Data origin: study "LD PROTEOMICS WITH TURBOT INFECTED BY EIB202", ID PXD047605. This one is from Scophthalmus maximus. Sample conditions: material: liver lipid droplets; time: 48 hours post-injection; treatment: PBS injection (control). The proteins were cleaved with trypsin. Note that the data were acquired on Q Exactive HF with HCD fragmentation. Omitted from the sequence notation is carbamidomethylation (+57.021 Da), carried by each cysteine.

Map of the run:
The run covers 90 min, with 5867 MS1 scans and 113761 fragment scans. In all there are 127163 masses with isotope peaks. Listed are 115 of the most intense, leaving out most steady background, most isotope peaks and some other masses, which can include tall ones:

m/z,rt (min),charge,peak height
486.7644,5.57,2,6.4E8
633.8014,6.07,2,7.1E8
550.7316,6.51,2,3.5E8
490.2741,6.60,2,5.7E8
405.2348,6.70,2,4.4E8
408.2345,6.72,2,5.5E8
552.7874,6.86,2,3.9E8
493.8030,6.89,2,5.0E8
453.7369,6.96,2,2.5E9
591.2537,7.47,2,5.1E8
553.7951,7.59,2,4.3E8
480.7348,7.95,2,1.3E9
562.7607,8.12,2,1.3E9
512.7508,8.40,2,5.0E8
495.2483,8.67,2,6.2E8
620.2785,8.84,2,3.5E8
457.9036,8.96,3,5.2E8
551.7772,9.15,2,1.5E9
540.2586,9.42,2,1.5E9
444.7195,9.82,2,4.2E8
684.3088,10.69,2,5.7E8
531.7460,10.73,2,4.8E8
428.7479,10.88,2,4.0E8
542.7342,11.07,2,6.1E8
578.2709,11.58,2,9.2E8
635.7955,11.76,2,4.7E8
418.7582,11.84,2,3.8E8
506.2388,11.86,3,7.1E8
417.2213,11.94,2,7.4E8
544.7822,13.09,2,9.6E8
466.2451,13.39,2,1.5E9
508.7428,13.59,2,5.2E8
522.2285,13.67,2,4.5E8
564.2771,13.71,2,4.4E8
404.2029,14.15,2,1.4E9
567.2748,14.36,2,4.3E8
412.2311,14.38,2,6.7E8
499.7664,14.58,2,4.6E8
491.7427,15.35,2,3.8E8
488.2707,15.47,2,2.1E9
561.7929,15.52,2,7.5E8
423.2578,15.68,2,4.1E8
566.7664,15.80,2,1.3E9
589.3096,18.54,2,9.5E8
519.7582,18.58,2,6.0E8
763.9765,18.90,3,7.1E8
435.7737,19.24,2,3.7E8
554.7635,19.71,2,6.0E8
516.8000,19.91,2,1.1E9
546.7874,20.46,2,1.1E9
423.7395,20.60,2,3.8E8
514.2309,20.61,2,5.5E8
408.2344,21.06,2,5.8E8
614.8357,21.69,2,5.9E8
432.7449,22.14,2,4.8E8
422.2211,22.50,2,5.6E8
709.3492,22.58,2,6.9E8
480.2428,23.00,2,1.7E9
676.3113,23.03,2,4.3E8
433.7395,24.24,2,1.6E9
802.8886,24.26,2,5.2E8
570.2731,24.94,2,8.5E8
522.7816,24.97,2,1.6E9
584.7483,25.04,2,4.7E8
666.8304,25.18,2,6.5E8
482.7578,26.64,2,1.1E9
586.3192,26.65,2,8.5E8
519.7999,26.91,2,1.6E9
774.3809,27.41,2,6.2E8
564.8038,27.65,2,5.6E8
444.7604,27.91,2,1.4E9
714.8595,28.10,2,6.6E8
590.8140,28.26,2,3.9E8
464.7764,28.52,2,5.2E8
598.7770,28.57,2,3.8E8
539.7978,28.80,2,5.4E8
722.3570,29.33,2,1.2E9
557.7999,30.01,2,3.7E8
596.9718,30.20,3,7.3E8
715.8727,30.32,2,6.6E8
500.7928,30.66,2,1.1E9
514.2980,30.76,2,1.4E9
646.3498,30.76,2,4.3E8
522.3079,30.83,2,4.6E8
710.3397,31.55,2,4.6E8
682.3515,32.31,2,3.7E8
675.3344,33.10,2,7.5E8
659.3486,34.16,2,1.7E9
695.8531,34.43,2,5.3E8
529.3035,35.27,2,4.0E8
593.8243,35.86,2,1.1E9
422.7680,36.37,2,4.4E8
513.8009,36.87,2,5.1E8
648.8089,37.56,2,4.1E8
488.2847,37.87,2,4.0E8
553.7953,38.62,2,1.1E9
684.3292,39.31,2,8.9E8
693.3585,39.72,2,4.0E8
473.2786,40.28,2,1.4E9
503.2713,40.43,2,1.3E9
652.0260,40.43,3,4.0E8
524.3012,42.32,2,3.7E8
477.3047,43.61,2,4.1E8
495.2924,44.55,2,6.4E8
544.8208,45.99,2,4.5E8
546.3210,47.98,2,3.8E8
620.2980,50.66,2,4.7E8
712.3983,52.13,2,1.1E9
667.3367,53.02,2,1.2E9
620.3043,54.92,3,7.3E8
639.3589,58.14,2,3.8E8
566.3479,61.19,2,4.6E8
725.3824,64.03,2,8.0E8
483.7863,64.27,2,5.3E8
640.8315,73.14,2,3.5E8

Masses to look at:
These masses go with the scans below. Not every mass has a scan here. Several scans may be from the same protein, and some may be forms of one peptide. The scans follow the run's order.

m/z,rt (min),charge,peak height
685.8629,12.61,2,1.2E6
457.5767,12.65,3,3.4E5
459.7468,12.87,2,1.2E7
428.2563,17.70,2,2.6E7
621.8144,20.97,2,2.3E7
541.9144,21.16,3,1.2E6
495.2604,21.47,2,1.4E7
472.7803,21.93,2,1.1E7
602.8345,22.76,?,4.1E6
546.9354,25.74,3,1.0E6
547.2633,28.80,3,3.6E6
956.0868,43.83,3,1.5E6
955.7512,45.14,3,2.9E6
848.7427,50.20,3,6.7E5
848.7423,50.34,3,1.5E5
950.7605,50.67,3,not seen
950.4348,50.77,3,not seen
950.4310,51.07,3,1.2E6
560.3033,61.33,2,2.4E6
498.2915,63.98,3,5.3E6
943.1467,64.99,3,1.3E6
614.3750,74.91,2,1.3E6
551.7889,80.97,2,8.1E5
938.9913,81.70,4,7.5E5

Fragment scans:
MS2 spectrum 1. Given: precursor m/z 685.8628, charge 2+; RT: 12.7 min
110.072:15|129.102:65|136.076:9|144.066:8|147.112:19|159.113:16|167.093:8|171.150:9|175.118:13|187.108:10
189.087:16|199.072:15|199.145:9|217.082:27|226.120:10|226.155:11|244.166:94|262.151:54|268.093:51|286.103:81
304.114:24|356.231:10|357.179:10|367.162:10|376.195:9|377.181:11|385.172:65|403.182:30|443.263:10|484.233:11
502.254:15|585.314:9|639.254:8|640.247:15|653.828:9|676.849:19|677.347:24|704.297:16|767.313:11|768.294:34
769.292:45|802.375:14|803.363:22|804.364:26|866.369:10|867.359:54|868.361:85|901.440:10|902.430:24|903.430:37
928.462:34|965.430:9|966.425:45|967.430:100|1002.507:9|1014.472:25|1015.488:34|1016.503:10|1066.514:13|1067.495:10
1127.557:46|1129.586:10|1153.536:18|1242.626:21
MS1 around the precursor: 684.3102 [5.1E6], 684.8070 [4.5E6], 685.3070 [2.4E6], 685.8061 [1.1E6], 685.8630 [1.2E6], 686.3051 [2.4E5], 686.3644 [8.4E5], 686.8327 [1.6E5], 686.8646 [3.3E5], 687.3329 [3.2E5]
Assigned peaks:
  147.112 y1
  244.166 y2
  928.462 y8
  1015.488 y9
  1242.626 y11
  356.231 b3
  443.263 b4
  1014.472 b9
  1127.557 b10
  129.102 y1-H2O
  226.155 y2-H2O
  226.120 b2-NH3
  676.849 parent-H2O++
  677.347 parent-NH3++
Peptide call: KNLSPDETEIPK (very high, 99%)
Protein: Putative nuclear GTPase SLIP-GC-like (LOC118288793, A0A2U9CWQ2)
Apparently also in the isolation window: DTSVVVEM(+15.99)DNSR [z=2] - y1 175.118, b2 217.082, y2 262.151, b3 304.114, y3 376.195, b4 403.182, b5 502.254, y7 866.369, y8 965.430

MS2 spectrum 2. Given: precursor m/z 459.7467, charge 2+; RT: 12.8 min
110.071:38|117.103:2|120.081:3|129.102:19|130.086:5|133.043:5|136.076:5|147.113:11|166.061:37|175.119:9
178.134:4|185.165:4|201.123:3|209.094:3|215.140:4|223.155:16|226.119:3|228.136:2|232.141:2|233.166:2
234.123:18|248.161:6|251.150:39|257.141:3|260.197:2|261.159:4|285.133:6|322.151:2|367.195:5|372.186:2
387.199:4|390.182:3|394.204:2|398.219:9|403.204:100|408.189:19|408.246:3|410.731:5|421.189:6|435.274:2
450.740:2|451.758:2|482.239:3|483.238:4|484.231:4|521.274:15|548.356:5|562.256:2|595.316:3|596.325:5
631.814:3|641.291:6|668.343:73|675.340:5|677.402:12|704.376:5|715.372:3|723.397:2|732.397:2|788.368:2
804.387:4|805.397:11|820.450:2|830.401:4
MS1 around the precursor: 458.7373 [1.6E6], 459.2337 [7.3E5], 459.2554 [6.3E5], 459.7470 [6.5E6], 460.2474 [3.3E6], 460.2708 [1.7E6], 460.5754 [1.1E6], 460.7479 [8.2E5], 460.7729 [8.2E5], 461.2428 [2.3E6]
Assigned peaks:
  147.113 y1
  248.161 y2
  408.189 y3
  521.274 y4
  668.343 y5
  805.397 y6
  403.204 y6++
  251.150 b2
  398.219 b3
  129.102 y1-H2O
  130.086 y1-NH3
  390.182 y3-H2O
  788.368 y6-NH3
  394.204 y6-H2O++
  223.155 a2
  450.740 parent-H2O++
  233.166 internal-FI-CO
  257.141 internal-HF-CO
  261.159 internal-FI
  285.133 internal-HF
  421.189 internal-FIC
  110.071 immonium H
  120.081 immonium F
  133.043 immonium C(cam)
Peptide call: IHFICTK (very high, 99%)
Protein: Putative nuclear GTPase SLIP-GC-like (LOC118288793, A0A2U9CWQ2)

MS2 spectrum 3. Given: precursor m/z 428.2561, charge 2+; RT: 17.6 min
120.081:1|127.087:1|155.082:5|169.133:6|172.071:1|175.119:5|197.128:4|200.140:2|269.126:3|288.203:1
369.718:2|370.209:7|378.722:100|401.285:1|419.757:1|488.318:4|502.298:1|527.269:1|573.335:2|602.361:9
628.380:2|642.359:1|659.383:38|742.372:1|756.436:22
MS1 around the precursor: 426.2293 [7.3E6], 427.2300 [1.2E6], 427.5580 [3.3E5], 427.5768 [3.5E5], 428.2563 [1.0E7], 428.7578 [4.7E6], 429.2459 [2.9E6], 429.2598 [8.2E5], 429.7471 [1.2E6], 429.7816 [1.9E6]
Assigned peaks:
  175.119 y1
  288.203 y2
  401.285 y3
  488.318 y4
  602.361 y5
  659.383 y6
  756.436 y7
  378.722 y7++
  197.128 b2
  642.359 y6-NH3
  369.718 y7-H2O++
  370.209 y7-NH3++
  169.133 a2
  127.087 internal-PG-CO
  155.082 internal-PG
  172.071 internal-GN
  269.126 internal-PGN
Peptide call: VPGNSLLR (very high, 99%)
Protein: Putative nuclear GTPase SLIP-GC-like (LOC118288793, A0A2U9CWQ2)

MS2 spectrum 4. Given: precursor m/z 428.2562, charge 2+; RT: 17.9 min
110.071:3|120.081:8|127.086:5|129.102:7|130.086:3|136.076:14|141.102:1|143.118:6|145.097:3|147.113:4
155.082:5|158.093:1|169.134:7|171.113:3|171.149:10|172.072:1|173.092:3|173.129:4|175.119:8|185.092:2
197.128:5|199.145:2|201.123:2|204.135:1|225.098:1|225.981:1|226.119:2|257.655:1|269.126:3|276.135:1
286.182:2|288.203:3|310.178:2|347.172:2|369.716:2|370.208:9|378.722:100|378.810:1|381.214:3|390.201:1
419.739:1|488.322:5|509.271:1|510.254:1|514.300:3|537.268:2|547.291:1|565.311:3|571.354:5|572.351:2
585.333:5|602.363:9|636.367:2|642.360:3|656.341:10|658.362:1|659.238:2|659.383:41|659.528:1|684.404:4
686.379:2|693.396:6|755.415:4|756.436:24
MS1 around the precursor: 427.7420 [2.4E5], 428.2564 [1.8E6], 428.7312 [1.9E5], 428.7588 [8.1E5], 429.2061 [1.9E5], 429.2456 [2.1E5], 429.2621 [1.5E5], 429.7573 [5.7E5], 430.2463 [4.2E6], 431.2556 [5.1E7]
Same precursor as scan 3 and at about the same time. Recurring here: scan 3's b2, y1, y2, y4, y5, y6, y7 and y7++.
Assigned peaks:
  175.119 y1
  288.203 y2
  488.322 y4
  602.363 y5
  659.383 y6
  756.436 y7
  378.722 y7++
  197.128 b2
  158.093 y1-NH3
  585.333 y5-NH3
  642.360 y6-NH3
  369.716 y7-H2O++
  370.208 y7-NH3++
  169.134 a2
  419.739 parent-NH3++
  127.086 internal-PG-CO
  155.082 internal-PG
  172.072 internal-GN
  173.129 internal-SL-CO
  201.123 internal-SL
  269.126 internal-PGN
Peptide call: VPGNSLLR (high, 95%)
Protein: Putative nuclear GTPase SLIP-GC-like (LOC118288793, A0A2U9CWQ2)

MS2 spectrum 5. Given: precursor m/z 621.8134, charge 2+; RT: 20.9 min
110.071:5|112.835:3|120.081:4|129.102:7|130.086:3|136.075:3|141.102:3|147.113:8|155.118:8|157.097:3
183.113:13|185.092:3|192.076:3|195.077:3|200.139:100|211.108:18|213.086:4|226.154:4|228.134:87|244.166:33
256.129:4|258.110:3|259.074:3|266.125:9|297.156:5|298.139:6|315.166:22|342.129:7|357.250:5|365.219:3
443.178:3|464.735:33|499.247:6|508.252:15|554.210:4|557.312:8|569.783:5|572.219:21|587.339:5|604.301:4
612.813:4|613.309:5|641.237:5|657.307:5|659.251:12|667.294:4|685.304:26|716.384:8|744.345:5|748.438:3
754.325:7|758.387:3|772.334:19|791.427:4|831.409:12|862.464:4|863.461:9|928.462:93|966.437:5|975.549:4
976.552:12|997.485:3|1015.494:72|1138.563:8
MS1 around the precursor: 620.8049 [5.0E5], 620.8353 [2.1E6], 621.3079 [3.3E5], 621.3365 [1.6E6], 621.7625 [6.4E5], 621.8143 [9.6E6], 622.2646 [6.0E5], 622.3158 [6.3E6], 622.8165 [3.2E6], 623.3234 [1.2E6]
Against scan 1, the neutral mass is about 128.10 Da lighter. The peaks in common include that scan's y1, y2, y8 and y9. Moved by the same mass: that scan's b3 to 228.134 (b2 here), b4 to 315.166 (b3 here).
Assigned peaks:
  147.113 y1
  244.166 y2
  357.250 y3
  587.339 y5
  716.384 y6
  831.409 y7
  928.462 y8
  464.735 y8++
  1015.494 y9
  508.252 y9++
  228.134 b2
  315.166 b3
  129.102 y1-H2O
  130.086 y1-NH3
  226.154 y2-H2O
  997.485 y9-H2O
  499.247 y9-H2O++
  211.108 b2-NH3
  297.156 b3-H2O
  298.139 b3-NH3
  200.139 a2
  612.813 parent-H2O++
  157.097 internal-SP-CO
  185.092 internal-SP
  213.086 internal-PD
  342.129 internal-PDE
  443.178 internal-PDET
  572.219 internal-PDETE
  685.304 internal-PDETEI
Peptide call: NLSPDETEIPK (very high, 99%)
Protein: Putative nuclear GTPase SLIP-GC-like (LOC118288793, A0A2U9CWQ2)

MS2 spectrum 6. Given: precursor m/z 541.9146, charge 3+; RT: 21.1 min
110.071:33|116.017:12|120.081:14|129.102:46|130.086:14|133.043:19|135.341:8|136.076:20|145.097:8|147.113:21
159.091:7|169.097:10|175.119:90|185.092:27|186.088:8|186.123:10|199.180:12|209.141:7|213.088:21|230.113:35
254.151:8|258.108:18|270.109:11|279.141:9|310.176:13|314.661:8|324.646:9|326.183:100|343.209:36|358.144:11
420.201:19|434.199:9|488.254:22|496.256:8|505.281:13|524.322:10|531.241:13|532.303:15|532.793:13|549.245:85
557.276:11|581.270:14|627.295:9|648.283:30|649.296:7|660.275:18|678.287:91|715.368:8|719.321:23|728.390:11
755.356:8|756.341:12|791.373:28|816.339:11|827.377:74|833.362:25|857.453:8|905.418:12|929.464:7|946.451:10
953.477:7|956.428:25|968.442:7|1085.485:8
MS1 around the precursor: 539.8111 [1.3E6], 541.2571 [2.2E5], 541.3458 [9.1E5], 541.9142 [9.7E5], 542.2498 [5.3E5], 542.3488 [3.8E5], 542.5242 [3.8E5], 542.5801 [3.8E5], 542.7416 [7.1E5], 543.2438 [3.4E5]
Assigned peaks:
  175.119 y1
  420.201 y3
  549.245 y4
  678.287 y5
  791.373 y6
  905.418 y7
  488.254 b4
  648.283 b5
  324.646 b5++
  719.321 b6
  833.362 b7
  946.451 b8
  660.275 y5-H2O
  186.088 b3-H2O++
  816.339 b7-NH3
  133.043 immonium C(cam)
Peptide call: KMEVCANLEENMR (very high, 99%)
Protein: Putative nuclear GTPase SLIP-GC-like (LOC118288793, A0A2U9CWQ2)

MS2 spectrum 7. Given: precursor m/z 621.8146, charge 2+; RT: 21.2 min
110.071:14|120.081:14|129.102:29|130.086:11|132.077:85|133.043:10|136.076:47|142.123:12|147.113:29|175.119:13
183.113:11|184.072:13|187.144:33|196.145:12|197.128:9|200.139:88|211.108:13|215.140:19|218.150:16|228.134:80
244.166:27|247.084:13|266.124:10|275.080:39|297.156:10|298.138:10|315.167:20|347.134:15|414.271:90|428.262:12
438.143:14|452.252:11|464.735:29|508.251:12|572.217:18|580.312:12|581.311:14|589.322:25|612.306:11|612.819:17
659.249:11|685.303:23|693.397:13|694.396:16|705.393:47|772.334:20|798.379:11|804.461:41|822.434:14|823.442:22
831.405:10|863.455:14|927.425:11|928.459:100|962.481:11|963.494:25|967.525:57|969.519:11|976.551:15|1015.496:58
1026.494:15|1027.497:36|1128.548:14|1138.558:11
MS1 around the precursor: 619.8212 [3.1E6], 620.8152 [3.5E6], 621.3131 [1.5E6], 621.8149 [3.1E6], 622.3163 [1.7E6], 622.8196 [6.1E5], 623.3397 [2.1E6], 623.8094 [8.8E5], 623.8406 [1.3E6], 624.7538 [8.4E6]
Same precursor as scan 5 and at about the same time. Recurring here: scan 5's b3, y1, y2, y7, y8, y8++, y9 and y9++.
Assigned peaks:
  147.113 y1
  244.166 y2
  831.405 y7
  928.459 y8
  464.735 y8++
  1015.496 y9
  508.251 y9++
  228.134 b2
  315.167 b3
  129.102 y1-H2O
  130.086 y1-NH3
  211.108 b2-NH3
  297.156 b3-H2O
  298.138 b3-NH3
  200.139 a2
  572.217 internal-PDETE
  685.303 internal-PDETEI
Peptide call: NLSPDETEIPK (very high, 99%)
Protein: Putative nuclear GTPase SLIP-GC-like (LOC118288793, A0A2U9CWQ2)

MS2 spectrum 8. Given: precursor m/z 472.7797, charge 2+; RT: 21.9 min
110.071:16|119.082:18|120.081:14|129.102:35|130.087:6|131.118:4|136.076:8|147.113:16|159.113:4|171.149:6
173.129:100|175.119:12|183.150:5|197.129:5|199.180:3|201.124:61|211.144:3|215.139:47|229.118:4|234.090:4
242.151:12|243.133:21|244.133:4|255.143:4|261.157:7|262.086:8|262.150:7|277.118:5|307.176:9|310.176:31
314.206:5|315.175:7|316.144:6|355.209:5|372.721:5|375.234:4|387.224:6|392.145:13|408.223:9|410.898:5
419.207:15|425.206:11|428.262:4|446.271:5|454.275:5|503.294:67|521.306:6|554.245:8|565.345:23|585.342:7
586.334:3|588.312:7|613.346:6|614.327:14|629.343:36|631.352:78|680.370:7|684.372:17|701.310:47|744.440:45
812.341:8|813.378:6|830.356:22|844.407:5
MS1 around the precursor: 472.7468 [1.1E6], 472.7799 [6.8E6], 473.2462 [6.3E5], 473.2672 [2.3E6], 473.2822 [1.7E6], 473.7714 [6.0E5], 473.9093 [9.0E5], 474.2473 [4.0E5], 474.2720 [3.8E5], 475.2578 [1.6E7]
Assigned peaks:
  175.119 y1
  262.150 y2
  375.234 y3
  446.271 y4
  503.294 y5
  631.352 y6
  744.440 y7
  372.721 y7++
  201.124 b2
  314.206 b3
  428.262 y4-H2O
  613.346 y6-H2O
  614.327 y6-NH3
  307.176 y6-H2O++
  173.129 a2
  242.151 internal-IQ
Peptide call: SLIQGAISR (very high, 99%)
Protein: Putative nuclear GTPase SLIP-GC-like (LOC118288793, A0A2U9CWQ2)

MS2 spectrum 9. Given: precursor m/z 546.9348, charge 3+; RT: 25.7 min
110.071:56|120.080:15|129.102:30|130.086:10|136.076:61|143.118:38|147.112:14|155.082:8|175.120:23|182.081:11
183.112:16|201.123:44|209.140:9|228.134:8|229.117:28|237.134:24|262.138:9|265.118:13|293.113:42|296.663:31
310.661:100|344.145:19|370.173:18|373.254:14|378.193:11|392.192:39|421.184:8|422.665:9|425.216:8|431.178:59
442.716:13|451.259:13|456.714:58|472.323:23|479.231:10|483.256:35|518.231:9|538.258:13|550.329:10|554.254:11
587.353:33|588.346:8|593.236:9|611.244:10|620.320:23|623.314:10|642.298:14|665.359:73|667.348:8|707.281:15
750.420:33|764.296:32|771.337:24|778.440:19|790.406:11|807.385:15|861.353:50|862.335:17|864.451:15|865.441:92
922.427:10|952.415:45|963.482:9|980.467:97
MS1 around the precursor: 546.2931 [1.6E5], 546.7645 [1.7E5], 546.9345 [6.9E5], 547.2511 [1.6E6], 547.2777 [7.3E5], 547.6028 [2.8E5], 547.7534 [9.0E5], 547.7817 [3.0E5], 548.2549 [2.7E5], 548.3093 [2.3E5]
Assigned peaks:
  147.112 y1
  421.184 y3
  593.236 y5
  707.281 y6
  764.296 y7
  861.353 y8
  431.178 y8++
  237.134 b2
  451.259 b4
  550.329 b5
  665.359 b6
  778.440 b7
  129.102 y1-H2O
  130.086 y1-NH3
  422.665 y8-NH3++
  642.298 y12-H2O++
  209.140 a2
  110.071 immonium H
Peptide call: HVTLVDLPGNGDCNK (very high, 99%)
Protein: Putative nuclear GTPase SLIP-GC-like (LOC118288793, A0A2U9CWQ2)

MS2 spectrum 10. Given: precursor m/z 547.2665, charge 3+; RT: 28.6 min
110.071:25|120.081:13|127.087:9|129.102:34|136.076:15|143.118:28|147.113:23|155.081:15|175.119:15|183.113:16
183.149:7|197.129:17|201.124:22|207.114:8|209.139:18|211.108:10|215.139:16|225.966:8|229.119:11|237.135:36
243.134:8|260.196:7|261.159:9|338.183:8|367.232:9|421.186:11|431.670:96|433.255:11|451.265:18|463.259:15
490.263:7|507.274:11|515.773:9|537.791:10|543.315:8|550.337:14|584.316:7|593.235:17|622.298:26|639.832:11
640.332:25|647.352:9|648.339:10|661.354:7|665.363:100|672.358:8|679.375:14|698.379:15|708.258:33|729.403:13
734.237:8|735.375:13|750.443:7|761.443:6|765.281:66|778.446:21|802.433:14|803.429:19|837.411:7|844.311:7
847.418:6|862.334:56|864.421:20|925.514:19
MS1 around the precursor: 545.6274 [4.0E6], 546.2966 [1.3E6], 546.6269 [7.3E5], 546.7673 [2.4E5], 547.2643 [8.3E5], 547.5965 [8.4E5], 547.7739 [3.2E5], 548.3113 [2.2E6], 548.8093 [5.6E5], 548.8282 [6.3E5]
Compared with scan 9, this peptide measures about 1.00 Da heavier. The peaks in common include scan 9's b2, b4, b5, b6, b7, y1, y3 and y5. Moved by the same mass, divided by the ion's charge: scan 9's y7 to 765.281, y8 to 862.334, y8++ to 431.670.
Assigned peaks:
  147.113 y1
  261.159 y2
  421.186 y3
  593.235 y5
  708.258 y6
  765.281 y7
  862.334 y8
  431.670 y8++
  237.135 b2
  338.183 b3
  451.265 b4
  550.337 b5
  665.363 b6
  778.446 b7
  129.102 y1-H2O
  433.255 b4-H2O
  647.352 b6-H2O
  209.139 a2
  127.087 internal-PG-CO
  155.081 internal-PG
  183.113 internal-VT-H2O
  197.129 internal-TL-H2O
  201.124 internal-VT
  215.139 internal-TL
  229.119 internal-DL
  110.071 immonium H
Peptide call: HVTLVDLPGN(+0.98)GDCNK (very high, 99%)
Protein: Putative nuclear GTPase SLIP-GC-like (LOC118288793, A0A2U9CWQ2)

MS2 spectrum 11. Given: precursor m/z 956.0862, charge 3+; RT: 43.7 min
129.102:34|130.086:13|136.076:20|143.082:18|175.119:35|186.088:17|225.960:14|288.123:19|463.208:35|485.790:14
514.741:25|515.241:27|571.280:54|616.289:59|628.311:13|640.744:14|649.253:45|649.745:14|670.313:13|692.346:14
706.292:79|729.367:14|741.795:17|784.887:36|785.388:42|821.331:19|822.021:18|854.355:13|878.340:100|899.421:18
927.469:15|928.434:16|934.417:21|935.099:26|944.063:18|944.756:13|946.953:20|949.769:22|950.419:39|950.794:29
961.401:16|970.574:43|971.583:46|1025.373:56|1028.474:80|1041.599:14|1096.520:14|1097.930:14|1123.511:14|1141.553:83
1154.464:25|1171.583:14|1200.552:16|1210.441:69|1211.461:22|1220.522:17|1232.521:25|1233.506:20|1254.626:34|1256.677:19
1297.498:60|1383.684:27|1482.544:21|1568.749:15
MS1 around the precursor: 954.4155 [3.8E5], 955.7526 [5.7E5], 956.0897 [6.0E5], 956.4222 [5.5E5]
Assigned peaks:
  175.119 y1
  463.208 y3
  706.292 y6
  821.331 y7
  878.340 y8
  1025.373 y9
  1210.441 y11
  1297.498 y12
  649.253 y12++
  1482.544 y14
  741.795 y14++
  143.082 b2
  616.289 b6
  899.421 b8
  1028.474 b9
  514.741 b9++
  1141.553 b10
  571.280 b10++
  1254.626 b11
  1383.684 b12
  692.346 b12++
  1568.749 b14
  784.887 b14++
  640.744 y12-NH3++
  854.355 y16-NH3++
  934.417 parent-CH4SO+++
  186.088 internal-NA
  515.241 b9++ 13C
  785.388 b14++ 13C
Peptide call: AASEKEPWEILENASGQM(+15.99)GN(+0.98)GGECQR with an M+1 precursor (high, 90%)
Protein: Putative nuclear GTPase SLIP-GC-like (LOC118288793, A0A2U9CWQ2)

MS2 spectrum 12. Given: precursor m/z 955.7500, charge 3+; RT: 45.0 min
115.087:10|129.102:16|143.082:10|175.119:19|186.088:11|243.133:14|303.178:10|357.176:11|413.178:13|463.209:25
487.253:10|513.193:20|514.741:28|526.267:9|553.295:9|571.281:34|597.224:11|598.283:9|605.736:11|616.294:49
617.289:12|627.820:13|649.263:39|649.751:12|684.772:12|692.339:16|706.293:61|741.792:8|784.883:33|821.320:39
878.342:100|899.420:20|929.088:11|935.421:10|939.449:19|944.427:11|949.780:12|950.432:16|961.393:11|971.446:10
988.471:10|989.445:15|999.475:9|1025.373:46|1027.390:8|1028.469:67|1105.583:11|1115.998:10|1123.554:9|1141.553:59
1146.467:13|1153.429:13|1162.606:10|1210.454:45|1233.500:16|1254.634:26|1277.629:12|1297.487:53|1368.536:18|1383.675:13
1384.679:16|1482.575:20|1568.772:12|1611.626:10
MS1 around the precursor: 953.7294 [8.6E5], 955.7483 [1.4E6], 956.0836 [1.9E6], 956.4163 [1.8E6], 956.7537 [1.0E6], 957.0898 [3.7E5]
Assigned peaks:
  175.119 y1
  303.178 y2
  463.209 y3
  649.263 y5
  706.293 y6
  821.320 y7
  878.342 y8
  1025.373 y9
  513.193 y9++
  1153.429 y10
  1210.454 y11
  605.736 y11++
  1297.487 y12
  1368.536 y13
  684.772 y13++
  1482.575 y14
  741.792 y14++
  1611.626 y15
  143.082 b2
  487.253 b5
  616.294 b6
  357.176 b7++
  899.420 b8
  1028.469 b9
  514.741 b9++
  1141.553 b10
  571.281 b10++
  1254.634 b11
  627.820 b11++
  1383.675 b12
  692.339 b12++
  1568.772 b14
  784.883 b14++
  1146.467 y11-CH4SO
  597.224 y11-NH3++
  598.283 b6-H2O
  1123.554 b10-H2O
  115.087 a2
  186.088 internal-NA
  243.133 internal-EI
  526.267 internal-PWEI
  1384.679 b12 13C
Peptide call: AASEKEPWEILENASGQM(+15.99)GN(+0.98)GGECQR (very high, 99%)
Protein: Putative nuclear GTPase SLIP-GC-like (LOC118288793, A0A2U9CWQ2)

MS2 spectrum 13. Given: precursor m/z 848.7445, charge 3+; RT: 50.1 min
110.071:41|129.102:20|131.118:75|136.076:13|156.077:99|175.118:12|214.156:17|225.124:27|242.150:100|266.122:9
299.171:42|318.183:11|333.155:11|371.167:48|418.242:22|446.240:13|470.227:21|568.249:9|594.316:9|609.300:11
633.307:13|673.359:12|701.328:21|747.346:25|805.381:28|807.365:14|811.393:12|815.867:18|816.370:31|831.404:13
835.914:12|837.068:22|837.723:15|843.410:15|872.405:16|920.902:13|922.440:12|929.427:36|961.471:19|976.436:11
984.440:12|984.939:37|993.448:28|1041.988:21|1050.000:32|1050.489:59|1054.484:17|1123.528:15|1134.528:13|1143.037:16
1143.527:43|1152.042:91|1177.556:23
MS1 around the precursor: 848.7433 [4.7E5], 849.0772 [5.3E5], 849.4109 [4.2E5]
Assigned peaks:
  156.077 y1
  371.167 y4
  470.227 y5
  633.307 y6
  747.346 y7
  961.471 y9
  1177.556 y11
  701.328 y13++
  815.867 y15++
  872.405 y16++
  929.427 y17++
  993.448 y18++
  1050.000 y19++
  1123.528 y20++
  1152.042 y21++
  242.150 b2
  299.171 b3
  446.240 b4
  843.410 y8-NH3
  920.902 y17-NH3++
  984.440 y18-H2O++
  984.939 y18-NH3++
  1143.037 y21-H2O++
  1143.527 y21-NH3++
  225.124 b2-NH3
  214.156 a2
  318.183 internal-GFL
  333.155 internal-QGF
  110.071 immonium H
  136.076 immonium Y
  816.370 y15++ 13C
Peptide call: LQGFLQNLNDSHSETLNYVSGAH (very high, 99%)
Protein: Putative nuclear GTPase SLIP-GC-like (LOC118288793, A0A2U9CWQ2)

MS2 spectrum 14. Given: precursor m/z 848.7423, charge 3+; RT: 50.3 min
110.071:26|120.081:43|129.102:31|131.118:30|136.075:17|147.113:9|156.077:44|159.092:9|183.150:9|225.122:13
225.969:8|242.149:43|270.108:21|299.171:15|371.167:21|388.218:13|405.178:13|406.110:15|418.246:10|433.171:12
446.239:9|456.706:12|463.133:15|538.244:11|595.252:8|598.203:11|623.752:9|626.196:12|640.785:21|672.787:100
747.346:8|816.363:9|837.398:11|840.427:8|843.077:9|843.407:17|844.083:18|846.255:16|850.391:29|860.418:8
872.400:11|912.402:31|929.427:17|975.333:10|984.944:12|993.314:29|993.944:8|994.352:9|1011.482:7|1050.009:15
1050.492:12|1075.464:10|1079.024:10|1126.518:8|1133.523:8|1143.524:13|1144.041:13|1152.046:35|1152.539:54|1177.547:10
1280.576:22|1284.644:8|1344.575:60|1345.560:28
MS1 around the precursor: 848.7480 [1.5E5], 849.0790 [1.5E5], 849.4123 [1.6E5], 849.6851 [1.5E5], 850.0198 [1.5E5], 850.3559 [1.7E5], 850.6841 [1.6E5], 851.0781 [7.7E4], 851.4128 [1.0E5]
The same precursor as scan 13 and at about the same time. Shared peaks include that scan's b4, y1, y4, y7, y11, y16++, y17++ and y21++.
Assigned peaks:
  156.077 y1
  371.167 y4
  747.346 y7
  860.418 y8
  1177.547 y11
  872.400 y16++
  929.427 y17++
  1152.046 y21++
  242.149 b2
  299.171 b3
  446.239 b4
  843.407 y8-NH3
  984.944 y18-NH3++
  1143.524 y21-NH3++
  225.122 b2-NH3
  1079.024 b19-NH3++
  418.246 a4
  110.071 immonium H
  120.081 immonium F
  136.075 immonium Y
  1152.539 y21++ 13C
Peptide call: LQGFLQNLNDSHSETLNYVSGAH (high, 90%)
Protein: Putative nuclear GTPase SLIP-GC-like (LOC118288793, A0A2U9CWQ2)

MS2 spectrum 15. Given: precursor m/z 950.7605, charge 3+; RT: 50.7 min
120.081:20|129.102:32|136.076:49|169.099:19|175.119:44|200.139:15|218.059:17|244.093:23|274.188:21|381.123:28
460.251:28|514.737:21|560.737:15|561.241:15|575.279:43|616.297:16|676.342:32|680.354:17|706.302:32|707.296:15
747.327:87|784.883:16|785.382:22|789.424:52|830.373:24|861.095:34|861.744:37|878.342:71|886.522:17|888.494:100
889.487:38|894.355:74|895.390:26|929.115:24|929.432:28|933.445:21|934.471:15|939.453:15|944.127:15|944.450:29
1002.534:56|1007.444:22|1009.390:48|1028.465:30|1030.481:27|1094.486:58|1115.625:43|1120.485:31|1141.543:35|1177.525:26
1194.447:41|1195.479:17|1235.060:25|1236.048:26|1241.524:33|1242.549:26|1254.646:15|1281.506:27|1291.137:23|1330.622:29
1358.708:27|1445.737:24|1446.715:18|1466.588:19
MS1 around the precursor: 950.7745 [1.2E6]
Assigned peaks:
  175.119 y1
  706.302 y6
  878.342 y8
  1009.390 y9
  1194.447 y11
  1281.506 y12
  1466.588 y14
  616.297 b6
  1028.465 b9
  514.737 b9++
  1141.543 b10
  1254.646 b11
  784.883 b14++
  1120.485 b22-H2O++
  244.093 internal-GGE
  785.382 b14++ 13C
Peptide call: AASEKEPWEILENASGQMGN(+0.98)GGECQR with an M+1 precursor (high, 85%); else something else (very low, 15%)
Protein: Putative nuclear GTPase SLIP-GC-like (LOC118288793, A0A2U9CWQ2)

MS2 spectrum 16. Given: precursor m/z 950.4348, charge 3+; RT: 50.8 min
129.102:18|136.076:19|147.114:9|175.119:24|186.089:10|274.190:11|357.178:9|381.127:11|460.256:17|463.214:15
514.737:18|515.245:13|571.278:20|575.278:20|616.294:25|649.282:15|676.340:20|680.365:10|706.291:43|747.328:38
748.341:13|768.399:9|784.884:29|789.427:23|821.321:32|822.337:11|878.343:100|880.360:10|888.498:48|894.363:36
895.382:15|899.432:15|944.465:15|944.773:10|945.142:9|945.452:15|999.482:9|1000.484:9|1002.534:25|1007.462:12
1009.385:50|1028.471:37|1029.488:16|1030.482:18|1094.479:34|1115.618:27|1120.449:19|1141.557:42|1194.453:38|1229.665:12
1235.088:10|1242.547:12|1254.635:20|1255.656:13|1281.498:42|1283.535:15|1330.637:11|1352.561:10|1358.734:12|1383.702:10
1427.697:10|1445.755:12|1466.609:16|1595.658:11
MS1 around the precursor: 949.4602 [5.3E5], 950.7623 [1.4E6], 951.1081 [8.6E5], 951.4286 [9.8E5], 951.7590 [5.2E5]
Compared with scan 12, the neutral mass is about 15.95 Da lighter. The peaks in common include that scan's b11, b12, b14++, y1, y3, y6, y7 and y8.
Assigned peaks:
  175.119 y1
  463.214 y3
  649.282 y5
  706.291 y6
  821.321 y7
  878.343 y8
  1009.385 y9
  1194.453 y11
  1281.498 y12
  616.294 b6
  357.178 b7++
  899.432 b8
  1028.471 b9
  514.737 b9++
  1141.557 b10
  571.278 b10++
  1254.635 b11
  1383.702 b12
  784.884 b14++
  186.089 internal-NA
  768.399 internal-PWEILE
Peptide call: AASEKEPWEILENASGQMGN(+0.98)GGECQR (high, 90%)
Protein: Putative nuclear GTPase SLIP-GC-like (LOC118288793, A0A2U9CWQ2)

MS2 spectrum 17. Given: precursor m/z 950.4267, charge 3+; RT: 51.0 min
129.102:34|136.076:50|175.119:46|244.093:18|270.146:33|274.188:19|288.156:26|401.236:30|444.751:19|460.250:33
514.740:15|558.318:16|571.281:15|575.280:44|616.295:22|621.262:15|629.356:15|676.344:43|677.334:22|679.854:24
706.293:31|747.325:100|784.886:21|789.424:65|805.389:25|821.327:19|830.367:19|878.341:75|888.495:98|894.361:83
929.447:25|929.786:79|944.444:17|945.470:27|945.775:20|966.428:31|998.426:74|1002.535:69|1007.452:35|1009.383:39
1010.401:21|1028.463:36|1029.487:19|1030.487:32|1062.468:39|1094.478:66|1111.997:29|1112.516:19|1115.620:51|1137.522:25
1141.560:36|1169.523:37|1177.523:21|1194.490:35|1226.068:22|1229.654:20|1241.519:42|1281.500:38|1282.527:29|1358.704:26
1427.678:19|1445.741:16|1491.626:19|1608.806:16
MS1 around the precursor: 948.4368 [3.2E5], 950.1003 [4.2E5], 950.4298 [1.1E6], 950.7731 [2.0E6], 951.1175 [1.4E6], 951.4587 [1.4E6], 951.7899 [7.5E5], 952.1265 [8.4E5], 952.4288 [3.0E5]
Same precursor as scan 16 and at about the same time. Shared peaks include scan 16's b10++, b14++, y1, y6, y7, y8, y9 and y12.
Assigned peaks:
  175.119 y1
  706.293 y6
  821.327 y7
  878.341 y8
  1009.383 y9
  1281.500 y12
  616.295 b6
  1028.463 b9
  514.740 b9++
  1141.560 b10
  571.281 b10++
  784.886 b14++
Peptide call: AASEKEPWEILENASGQMGN(+0.98)GGECQR (high, 90%)
Protein: Putative nuclear GTPase SLIP-GC-like (LOC118288793, A0A2U9CWQ2)

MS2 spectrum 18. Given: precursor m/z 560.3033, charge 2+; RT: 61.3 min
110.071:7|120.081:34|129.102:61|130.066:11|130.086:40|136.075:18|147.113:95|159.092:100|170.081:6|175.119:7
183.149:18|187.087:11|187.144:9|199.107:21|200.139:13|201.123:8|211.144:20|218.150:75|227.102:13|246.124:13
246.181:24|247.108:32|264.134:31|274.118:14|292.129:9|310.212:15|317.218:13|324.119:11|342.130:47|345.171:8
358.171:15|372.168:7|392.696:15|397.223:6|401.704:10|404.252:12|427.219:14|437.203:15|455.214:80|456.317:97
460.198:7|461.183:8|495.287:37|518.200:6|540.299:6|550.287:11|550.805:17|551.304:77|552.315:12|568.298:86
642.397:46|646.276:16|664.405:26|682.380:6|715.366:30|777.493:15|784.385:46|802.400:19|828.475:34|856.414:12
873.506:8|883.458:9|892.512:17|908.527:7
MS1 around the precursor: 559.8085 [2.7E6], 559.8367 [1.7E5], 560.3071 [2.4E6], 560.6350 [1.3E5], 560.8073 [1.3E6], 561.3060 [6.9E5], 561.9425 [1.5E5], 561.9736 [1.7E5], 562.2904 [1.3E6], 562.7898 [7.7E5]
Assigned peaks:
  147.113 y1
  246.181 y2
  456.317 y4
  642.397 y5
  828.475 y6
  292.129 b2
  129.102 y1-H2O
  130.086 y1-NH3
  274.118 b2-H2O
  460.198 b3-H2O
  461.183 b3-NH3
  646.276 b4-H2O
  856.414 b6-H2O
  264.134 a2
  310.212 internal-PLV
  397.223 internal-WPL
  136.075 immonium Y
  159.092 immonium W
Peptide call: QYWWPLVK (very high, 99%)
Protein: Putative nuclear GTPase SLIP-GC-like (LOC118288793, A0A2U9CWQ2)

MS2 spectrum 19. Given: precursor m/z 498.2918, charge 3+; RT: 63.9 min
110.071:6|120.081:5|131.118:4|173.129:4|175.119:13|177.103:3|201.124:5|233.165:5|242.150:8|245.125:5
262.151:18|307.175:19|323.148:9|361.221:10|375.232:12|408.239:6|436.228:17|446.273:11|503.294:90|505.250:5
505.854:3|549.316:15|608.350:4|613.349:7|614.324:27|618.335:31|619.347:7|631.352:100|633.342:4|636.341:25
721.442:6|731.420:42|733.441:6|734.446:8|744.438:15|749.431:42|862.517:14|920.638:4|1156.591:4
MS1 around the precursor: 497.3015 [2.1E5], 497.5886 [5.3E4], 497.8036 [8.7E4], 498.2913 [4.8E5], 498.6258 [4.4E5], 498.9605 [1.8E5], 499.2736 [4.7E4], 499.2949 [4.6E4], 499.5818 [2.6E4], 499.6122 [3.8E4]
Relative to scan 8, this peptide measures about 548.31 Da heavier. The peaks in common include scan 8's y1, y2, y3, y4, y5, y6 and y7. Moved by the same mass: that scan's b2 to 749.431 (b8 here), b3 to 862.517 (b9 here).
Assigned peaks:
  175.119 y1
  262.151 y2
  375.232 y3
  446.273 y4
  503.294 y5
  631.352 y6
  744.438 y7
  323.148 b4
  436.228 b5
  549.316 b6
  636.341 b7
  749.431 b8
  862.517 b9
  245.125 y2-NH3
  613.349 y6-H2O
  614.324 y6-NH3
  307.175 y6-H2O++
  618.335 b7-H2O
  731.420 b8-H2O
  408.239 a5
  608.350 a7
  721.442 a8
  173.129 internal-LS-CO
  201.124 internal-LS
  242.150 internal-IQ
  110.071 immonium H
Peptide call: GAHGILSLIQGAISR (very high, 99%)
Protein: Putative nuclear GTPase SLIP-GC-like (LOC118288793, A0A2U9CWQ2)

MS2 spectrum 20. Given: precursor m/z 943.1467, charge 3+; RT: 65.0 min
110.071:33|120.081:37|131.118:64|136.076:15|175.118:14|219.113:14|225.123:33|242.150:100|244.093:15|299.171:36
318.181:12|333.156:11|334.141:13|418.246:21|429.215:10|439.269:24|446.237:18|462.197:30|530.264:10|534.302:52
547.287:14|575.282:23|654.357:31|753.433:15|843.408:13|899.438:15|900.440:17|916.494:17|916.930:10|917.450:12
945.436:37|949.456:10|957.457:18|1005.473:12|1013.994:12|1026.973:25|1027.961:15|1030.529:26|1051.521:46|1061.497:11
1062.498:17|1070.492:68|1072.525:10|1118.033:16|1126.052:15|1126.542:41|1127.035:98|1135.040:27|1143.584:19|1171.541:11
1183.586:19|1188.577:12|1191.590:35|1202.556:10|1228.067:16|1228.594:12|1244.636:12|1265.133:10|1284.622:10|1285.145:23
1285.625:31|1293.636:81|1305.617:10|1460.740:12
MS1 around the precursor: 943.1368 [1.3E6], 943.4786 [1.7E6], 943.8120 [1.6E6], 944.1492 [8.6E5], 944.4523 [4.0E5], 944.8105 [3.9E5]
Compared with scan 13, the neutral mass is about 283.21 Da heavier. Recurring here: scan 13's b2, b3 and b4. Moved by the same mass, divided by the ion's charge: that scan's y5 to 753.433 (y8 here), y6 to 916.494 (y9 here), y7 to 1030.529 (y10 here), y11 to 1460.740 (y14 here), y15++ to 957.457 (y18++ here).
Assigned peaks:
  439.269 y4
  654.357 y7
  753.433 y8
  916.494 y9
  1030.529 y10
  1460.740 y14
  900.440 y17++
  957.457 y18++
  1013.994 y19++
  1135.040 y21++
  1191.590 y22++
  1265.133 y23++
  1293.636 y24++
  242.150 b2
  299.171 b3
  446.237 b4
  1143.584 b10
  899.438 b16++
  1005.473 y19-NH3++
  1062.498 y20-NH3++
  1126.052 y21-H2O++
  1284.622 y24-H2O++
  1285.145 y24-NH3++
  225.123 b2-NH3
  429.215 b4-NH3
  1126.542 b10-NH3
  418.246 a4
  318.181 internal-GFL
  333.156 internal-QGF
  110.071 immonium H
  120.081 immonium F
  136.076 immonium Y
Peptide call: LQGFLQNLNDSHSETLNYVSGAHGIL (high, 90%)
Protein: Putative nuclear GTPase SLIP-GC-like (LOC118288793, A0A2U9CWQ2)

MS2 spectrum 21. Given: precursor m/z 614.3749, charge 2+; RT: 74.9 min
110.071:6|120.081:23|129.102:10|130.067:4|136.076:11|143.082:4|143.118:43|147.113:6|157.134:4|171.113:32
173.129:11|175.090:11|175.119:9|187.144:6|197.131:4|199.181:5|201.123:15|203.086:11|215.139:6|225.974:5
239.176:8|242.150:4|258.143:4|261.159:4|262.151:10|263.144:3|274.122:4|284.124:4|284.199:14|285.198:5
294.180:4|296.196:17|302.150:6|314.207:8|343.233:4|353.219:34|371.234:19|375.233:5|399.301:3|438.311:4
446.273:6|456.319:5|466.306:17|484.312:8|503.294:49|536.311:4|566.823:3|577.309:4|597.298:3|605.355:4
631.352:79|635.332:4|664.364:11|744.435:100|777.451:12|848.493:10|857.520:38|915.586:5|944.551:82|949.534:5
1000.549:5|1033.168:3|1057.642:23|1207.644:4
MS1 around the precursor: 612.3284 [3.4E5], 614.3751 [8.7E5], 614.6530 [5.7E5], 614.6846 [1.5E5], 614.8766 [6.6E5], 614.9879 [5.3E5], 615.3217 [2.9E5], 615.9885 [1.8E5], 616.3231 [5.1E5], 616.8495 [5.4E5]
Relative to scan 19, the neutral mass is about 265.12 Da lighter. Recurring here: that scan's y1, y2, y3, y4, y5, y6 and y7. Moved by the same mass: that scan's b5 to 171.113 (b2 here), b6 to 284.199 (b3 here), b8 to 484.312 (b5 here).
Assigned peaks:
  175.119 y1
  262.151 y2
  375.233 y3
  446.273 y4
  503.294 y5
  631.352 y6
  744.435 y7
  857.520 y8
  944.551 y9
  1057.642 y10
  171.113 b2
  284.199 b3
  484.312 b5
  353.219 b4-H2O
  466.306 b5-H2O
  143.118 a2
  456.319 a5
  173.129 internal-LS-CO
  201.123 internal-LS
  242.150 internal-IQ
  296.196 internal-ILS-H2O
  314.207 internal-ILS
Peptide call: GILSLIQGAISR (very high, 99%)
Protein: Putative nuclear GTPase SLIP-GC-like (LOC118288793, A0A2U9CWQ2)

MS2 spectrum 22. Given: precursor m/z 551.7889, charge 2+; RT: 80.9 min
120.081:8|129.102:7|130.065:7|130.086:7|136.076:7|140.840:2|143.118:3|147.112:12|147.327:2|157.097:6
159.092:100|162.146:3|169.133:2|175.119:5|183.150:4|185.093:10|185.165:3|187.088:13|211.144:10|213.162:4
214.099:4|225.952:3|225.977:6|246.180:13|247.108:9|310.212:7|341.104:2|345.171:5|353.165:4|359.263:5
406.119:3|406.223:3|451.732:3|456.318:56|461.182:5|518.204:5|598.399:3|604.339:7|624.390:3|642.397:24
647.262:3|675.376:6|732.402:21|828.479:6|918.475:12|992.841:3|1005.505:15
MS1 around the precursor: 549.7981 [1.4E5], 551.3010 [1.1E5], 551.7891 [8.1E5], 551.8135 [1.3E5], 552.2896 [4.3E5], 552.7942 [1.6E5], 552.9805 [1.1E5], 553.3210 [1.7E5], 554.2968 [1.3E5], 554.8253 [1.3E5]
Relative to scan 18, the neutral mass is about 17.03 Da lighter. Shared peaks include that scan's y1, y2, y4, y5 and y6.
Assigned peaks:
  147.112 y1
  246.180 y2
  359.263 y3
  456.318 y4
  642.397 y5
  828.479 y6
  461.182 b3
  647.262 b4
  129.102 y1-H2O
  130.086 y1-NH3
  406.223 y6-NH3++
  247.108 a2
  183.150 internal-PL-CO
  211.144 internal-PL
  310.212 internal-PLV
  136.076 immonium Y
  159.092 immonium W
Peptide call: (-17.03)-QYWWPLVK (very high, 99%)
Protein: Putative nuclear GTPase SLIP-GC-like (LOC118288793, A0A2U9CWQ2)

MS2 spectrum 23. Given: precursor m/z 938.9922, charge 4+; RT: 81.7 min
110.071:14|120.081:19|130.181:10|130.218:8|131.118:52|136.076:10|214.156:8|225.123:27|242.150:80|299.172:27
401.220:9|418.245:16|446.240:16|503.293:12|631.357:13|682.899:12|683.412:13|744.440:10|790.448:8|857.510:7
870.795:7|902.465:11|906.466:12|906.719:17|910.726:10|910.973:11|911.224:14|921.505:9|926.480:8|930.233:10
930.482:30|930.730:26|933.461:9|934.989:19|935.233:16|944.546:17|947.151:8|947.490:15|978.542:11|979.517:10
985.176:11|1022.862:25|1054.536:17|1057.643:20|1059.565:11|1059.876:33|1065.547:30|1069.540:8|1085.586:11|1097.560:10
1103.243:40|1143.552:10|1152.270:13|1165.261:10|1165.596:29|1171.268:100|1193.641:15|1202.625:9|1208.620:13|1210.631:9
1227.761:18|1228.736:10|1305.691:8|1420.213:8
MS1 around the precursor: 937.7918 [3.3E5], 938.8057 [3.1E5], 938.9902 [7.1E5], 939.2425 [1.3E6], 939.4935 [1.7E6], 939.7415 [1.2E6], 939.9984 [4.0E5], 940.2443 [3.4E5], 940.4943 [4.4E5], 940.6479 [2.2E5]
Relative to scan 20, the neutral mass is about 925.52 Da heavier. Shared peaks include scan 20's b2, b3 and b4. Shifted by that mass, divided by the ion's charge: that scan's y18++ to 1420.213 (y27++ here).
Assigned peaks:
  503.293 y5
  631.357 y6
  744.440 y7
  857.510 y8
  944.546 y9
  1057.643 y10
  1227.761 y12
  682.899 y13++
  790.448 y16++
  921.505 y18++
  978.542 y19++
  1085.586 y21++
  1193.641 y23++
  1305.691 y25++
  870.795 y25+++
  1420.213 y27++
  947.151 y27+++
  1022.862 y29+++
  1065.547 y30+++
  1152.270 y32+++
  1171.268 y33+++
  910.726 y34++++
  242.150 b2
  299.172 b3
  446.240 b4
  1103.243 b31+++
  225.123 b2-NH3
  214.156 a2
  418.245 a4
  110.071 immonium H
  120.081 immonium F
  136.076 immonium Y
  910.973 y34++++ 13C
  911.224 y34++++ 13C2
  947.490 y27+++ 13C
Peptide call: LQGFLQNLNDSHSETLNYVSGAHGILSLIQGAISR (very high, 99%)
Protein: Putative nuclear GTPase SLIP-GC-like (LOC118288793, A0A2U9CWQ2)

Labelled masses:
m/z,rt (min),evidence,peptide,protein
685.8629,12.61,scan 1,KNLSPDETEIPK,Putative nuclear GTPase SLIP-GC-like (A0A2U9CWQ2)
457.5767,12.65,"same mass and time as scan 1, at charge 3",KNLSPDETEIPK,Putative nuclear GTPase SLIP-GC-like (A0A2U9CWQ2)
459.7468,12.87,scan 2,IHFICTK,Putative nuclear GTPase SLIP-GC-like (A0A2U9CWQ2)
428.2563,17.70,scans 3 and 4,VPGNSLLR,Putative nuclear GTPase SLIP-GC-like (A0A2U9CWQ2)
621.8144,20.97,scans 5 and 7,NLSPDETEIPK,Putative nuclear GTPase SLIP-GC-like (A0A2U9CWQ2)
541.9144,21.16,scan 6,KMEVCANLEENMR,Putative nuclear GTPase SLIP-GC-like (A0A2U9CWQ2)
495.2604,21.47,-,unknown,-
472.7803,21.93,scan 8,SLIQGAISR,Putative nuclear GTPase SLIP-GC-like (A0A2U9CWQ2)
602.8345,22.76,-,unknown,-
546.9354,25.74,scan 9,HVTLVDLPGNGDCNK,Putative nuclear GTPase SLIP-GC-like (A0A2U9CWQ2)
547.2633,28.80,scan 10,HVTLVDLPGN(+0.98)GDCNK,Putative nuclear GTPase SLIP-GC-like (A0A2U9CWQ2)
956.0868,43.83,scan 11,AASEKEPWEILENASGQM(+15.99)GN(+0.98)GGECQR with an M+1 precursor,Putative nuclear GTPase SLIP-GC-like (A0A2U9CWQ2)
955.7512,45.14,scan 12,AASEKEPWEILENASGQM(+15.99)GN(+0.98)GGECQR,Putative nuclear GTPase SLIP-GC-like (A0A2U9CWQ2)
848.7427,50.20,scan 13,LQGFLQNLNDSHSETLNYVSGAH,Putative nuclear GTPase SLIP-GC-like (A0A2U9CWQ2)
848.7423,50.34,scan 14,LQGFLQNLNDSHSETLNYVSGAH,Putative nuclear GTPase SLIP-GC-like (A0A2U9CWQ2)
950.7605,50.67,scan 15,AASEKEPWEILENASGQMGN(+0.98)GGECQR with an M+1 precursor,Putative nuclear GTPase SLIP-GC-like (A0A2U9CWQ2)
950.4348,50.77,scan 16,AASEKEPWEILENASGQMGN(+0.98)GGECQR,Putative nuclear GTPase SLIP-GC-like (A0A2U9CWQ2)
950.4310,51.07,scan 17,AASEKEPWEILENASGQMGN(+0.98)GGECQR,Putative nuclear GTPase SLIP-GC-like (A0A2U9CWQ2)
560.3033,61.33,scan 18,QYWWPLVK,Putative nuclear GTPase SLIP-GC-like (A0A2U9CWQ2)
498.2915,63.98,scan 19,GAHGILSLIQGAISR,Putative nuclear GTPase SLIP-GC-like (A0A2U9CWQ2)
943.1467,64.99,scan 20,LQGFLQNLNDSHSETLNYVSGAHGIL,Putative nuclear GTPase SLIP-GC-like (A0A2U9CWQ2)
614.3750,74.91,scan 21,GILSLIQGAISR,Putative nuclear GTPase SLIP-GC-like (A0A2U9CWQ2)
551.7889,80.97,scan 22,(-17.03)-QYWWPLVK,Putative nuclear GTPase SLIP-GC-like (A0A2U9CWQ2)
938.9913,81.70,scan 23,LQGFLQNLNDSHSETLNYVSGAHGILSLIQGAISR,Putative nuclear GTPase SLIP-GC-like (A0A2U9CWQ2)

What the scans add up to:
- Scans 1, 2, 3, 4, 5, 6, 7, 8, 9, 10, 11, 12, 13, 14, 15, 16, 17, 18, 19, 20, 21, 22 and 23: 14 peptides of Putative nuclear GTPase SLIP-GC-like (LOC118288793, A0A2U9CWQ2). These scans cover residues 331-338, 344-366, 391-423, 488-534 and 540-552 of its 819 residues.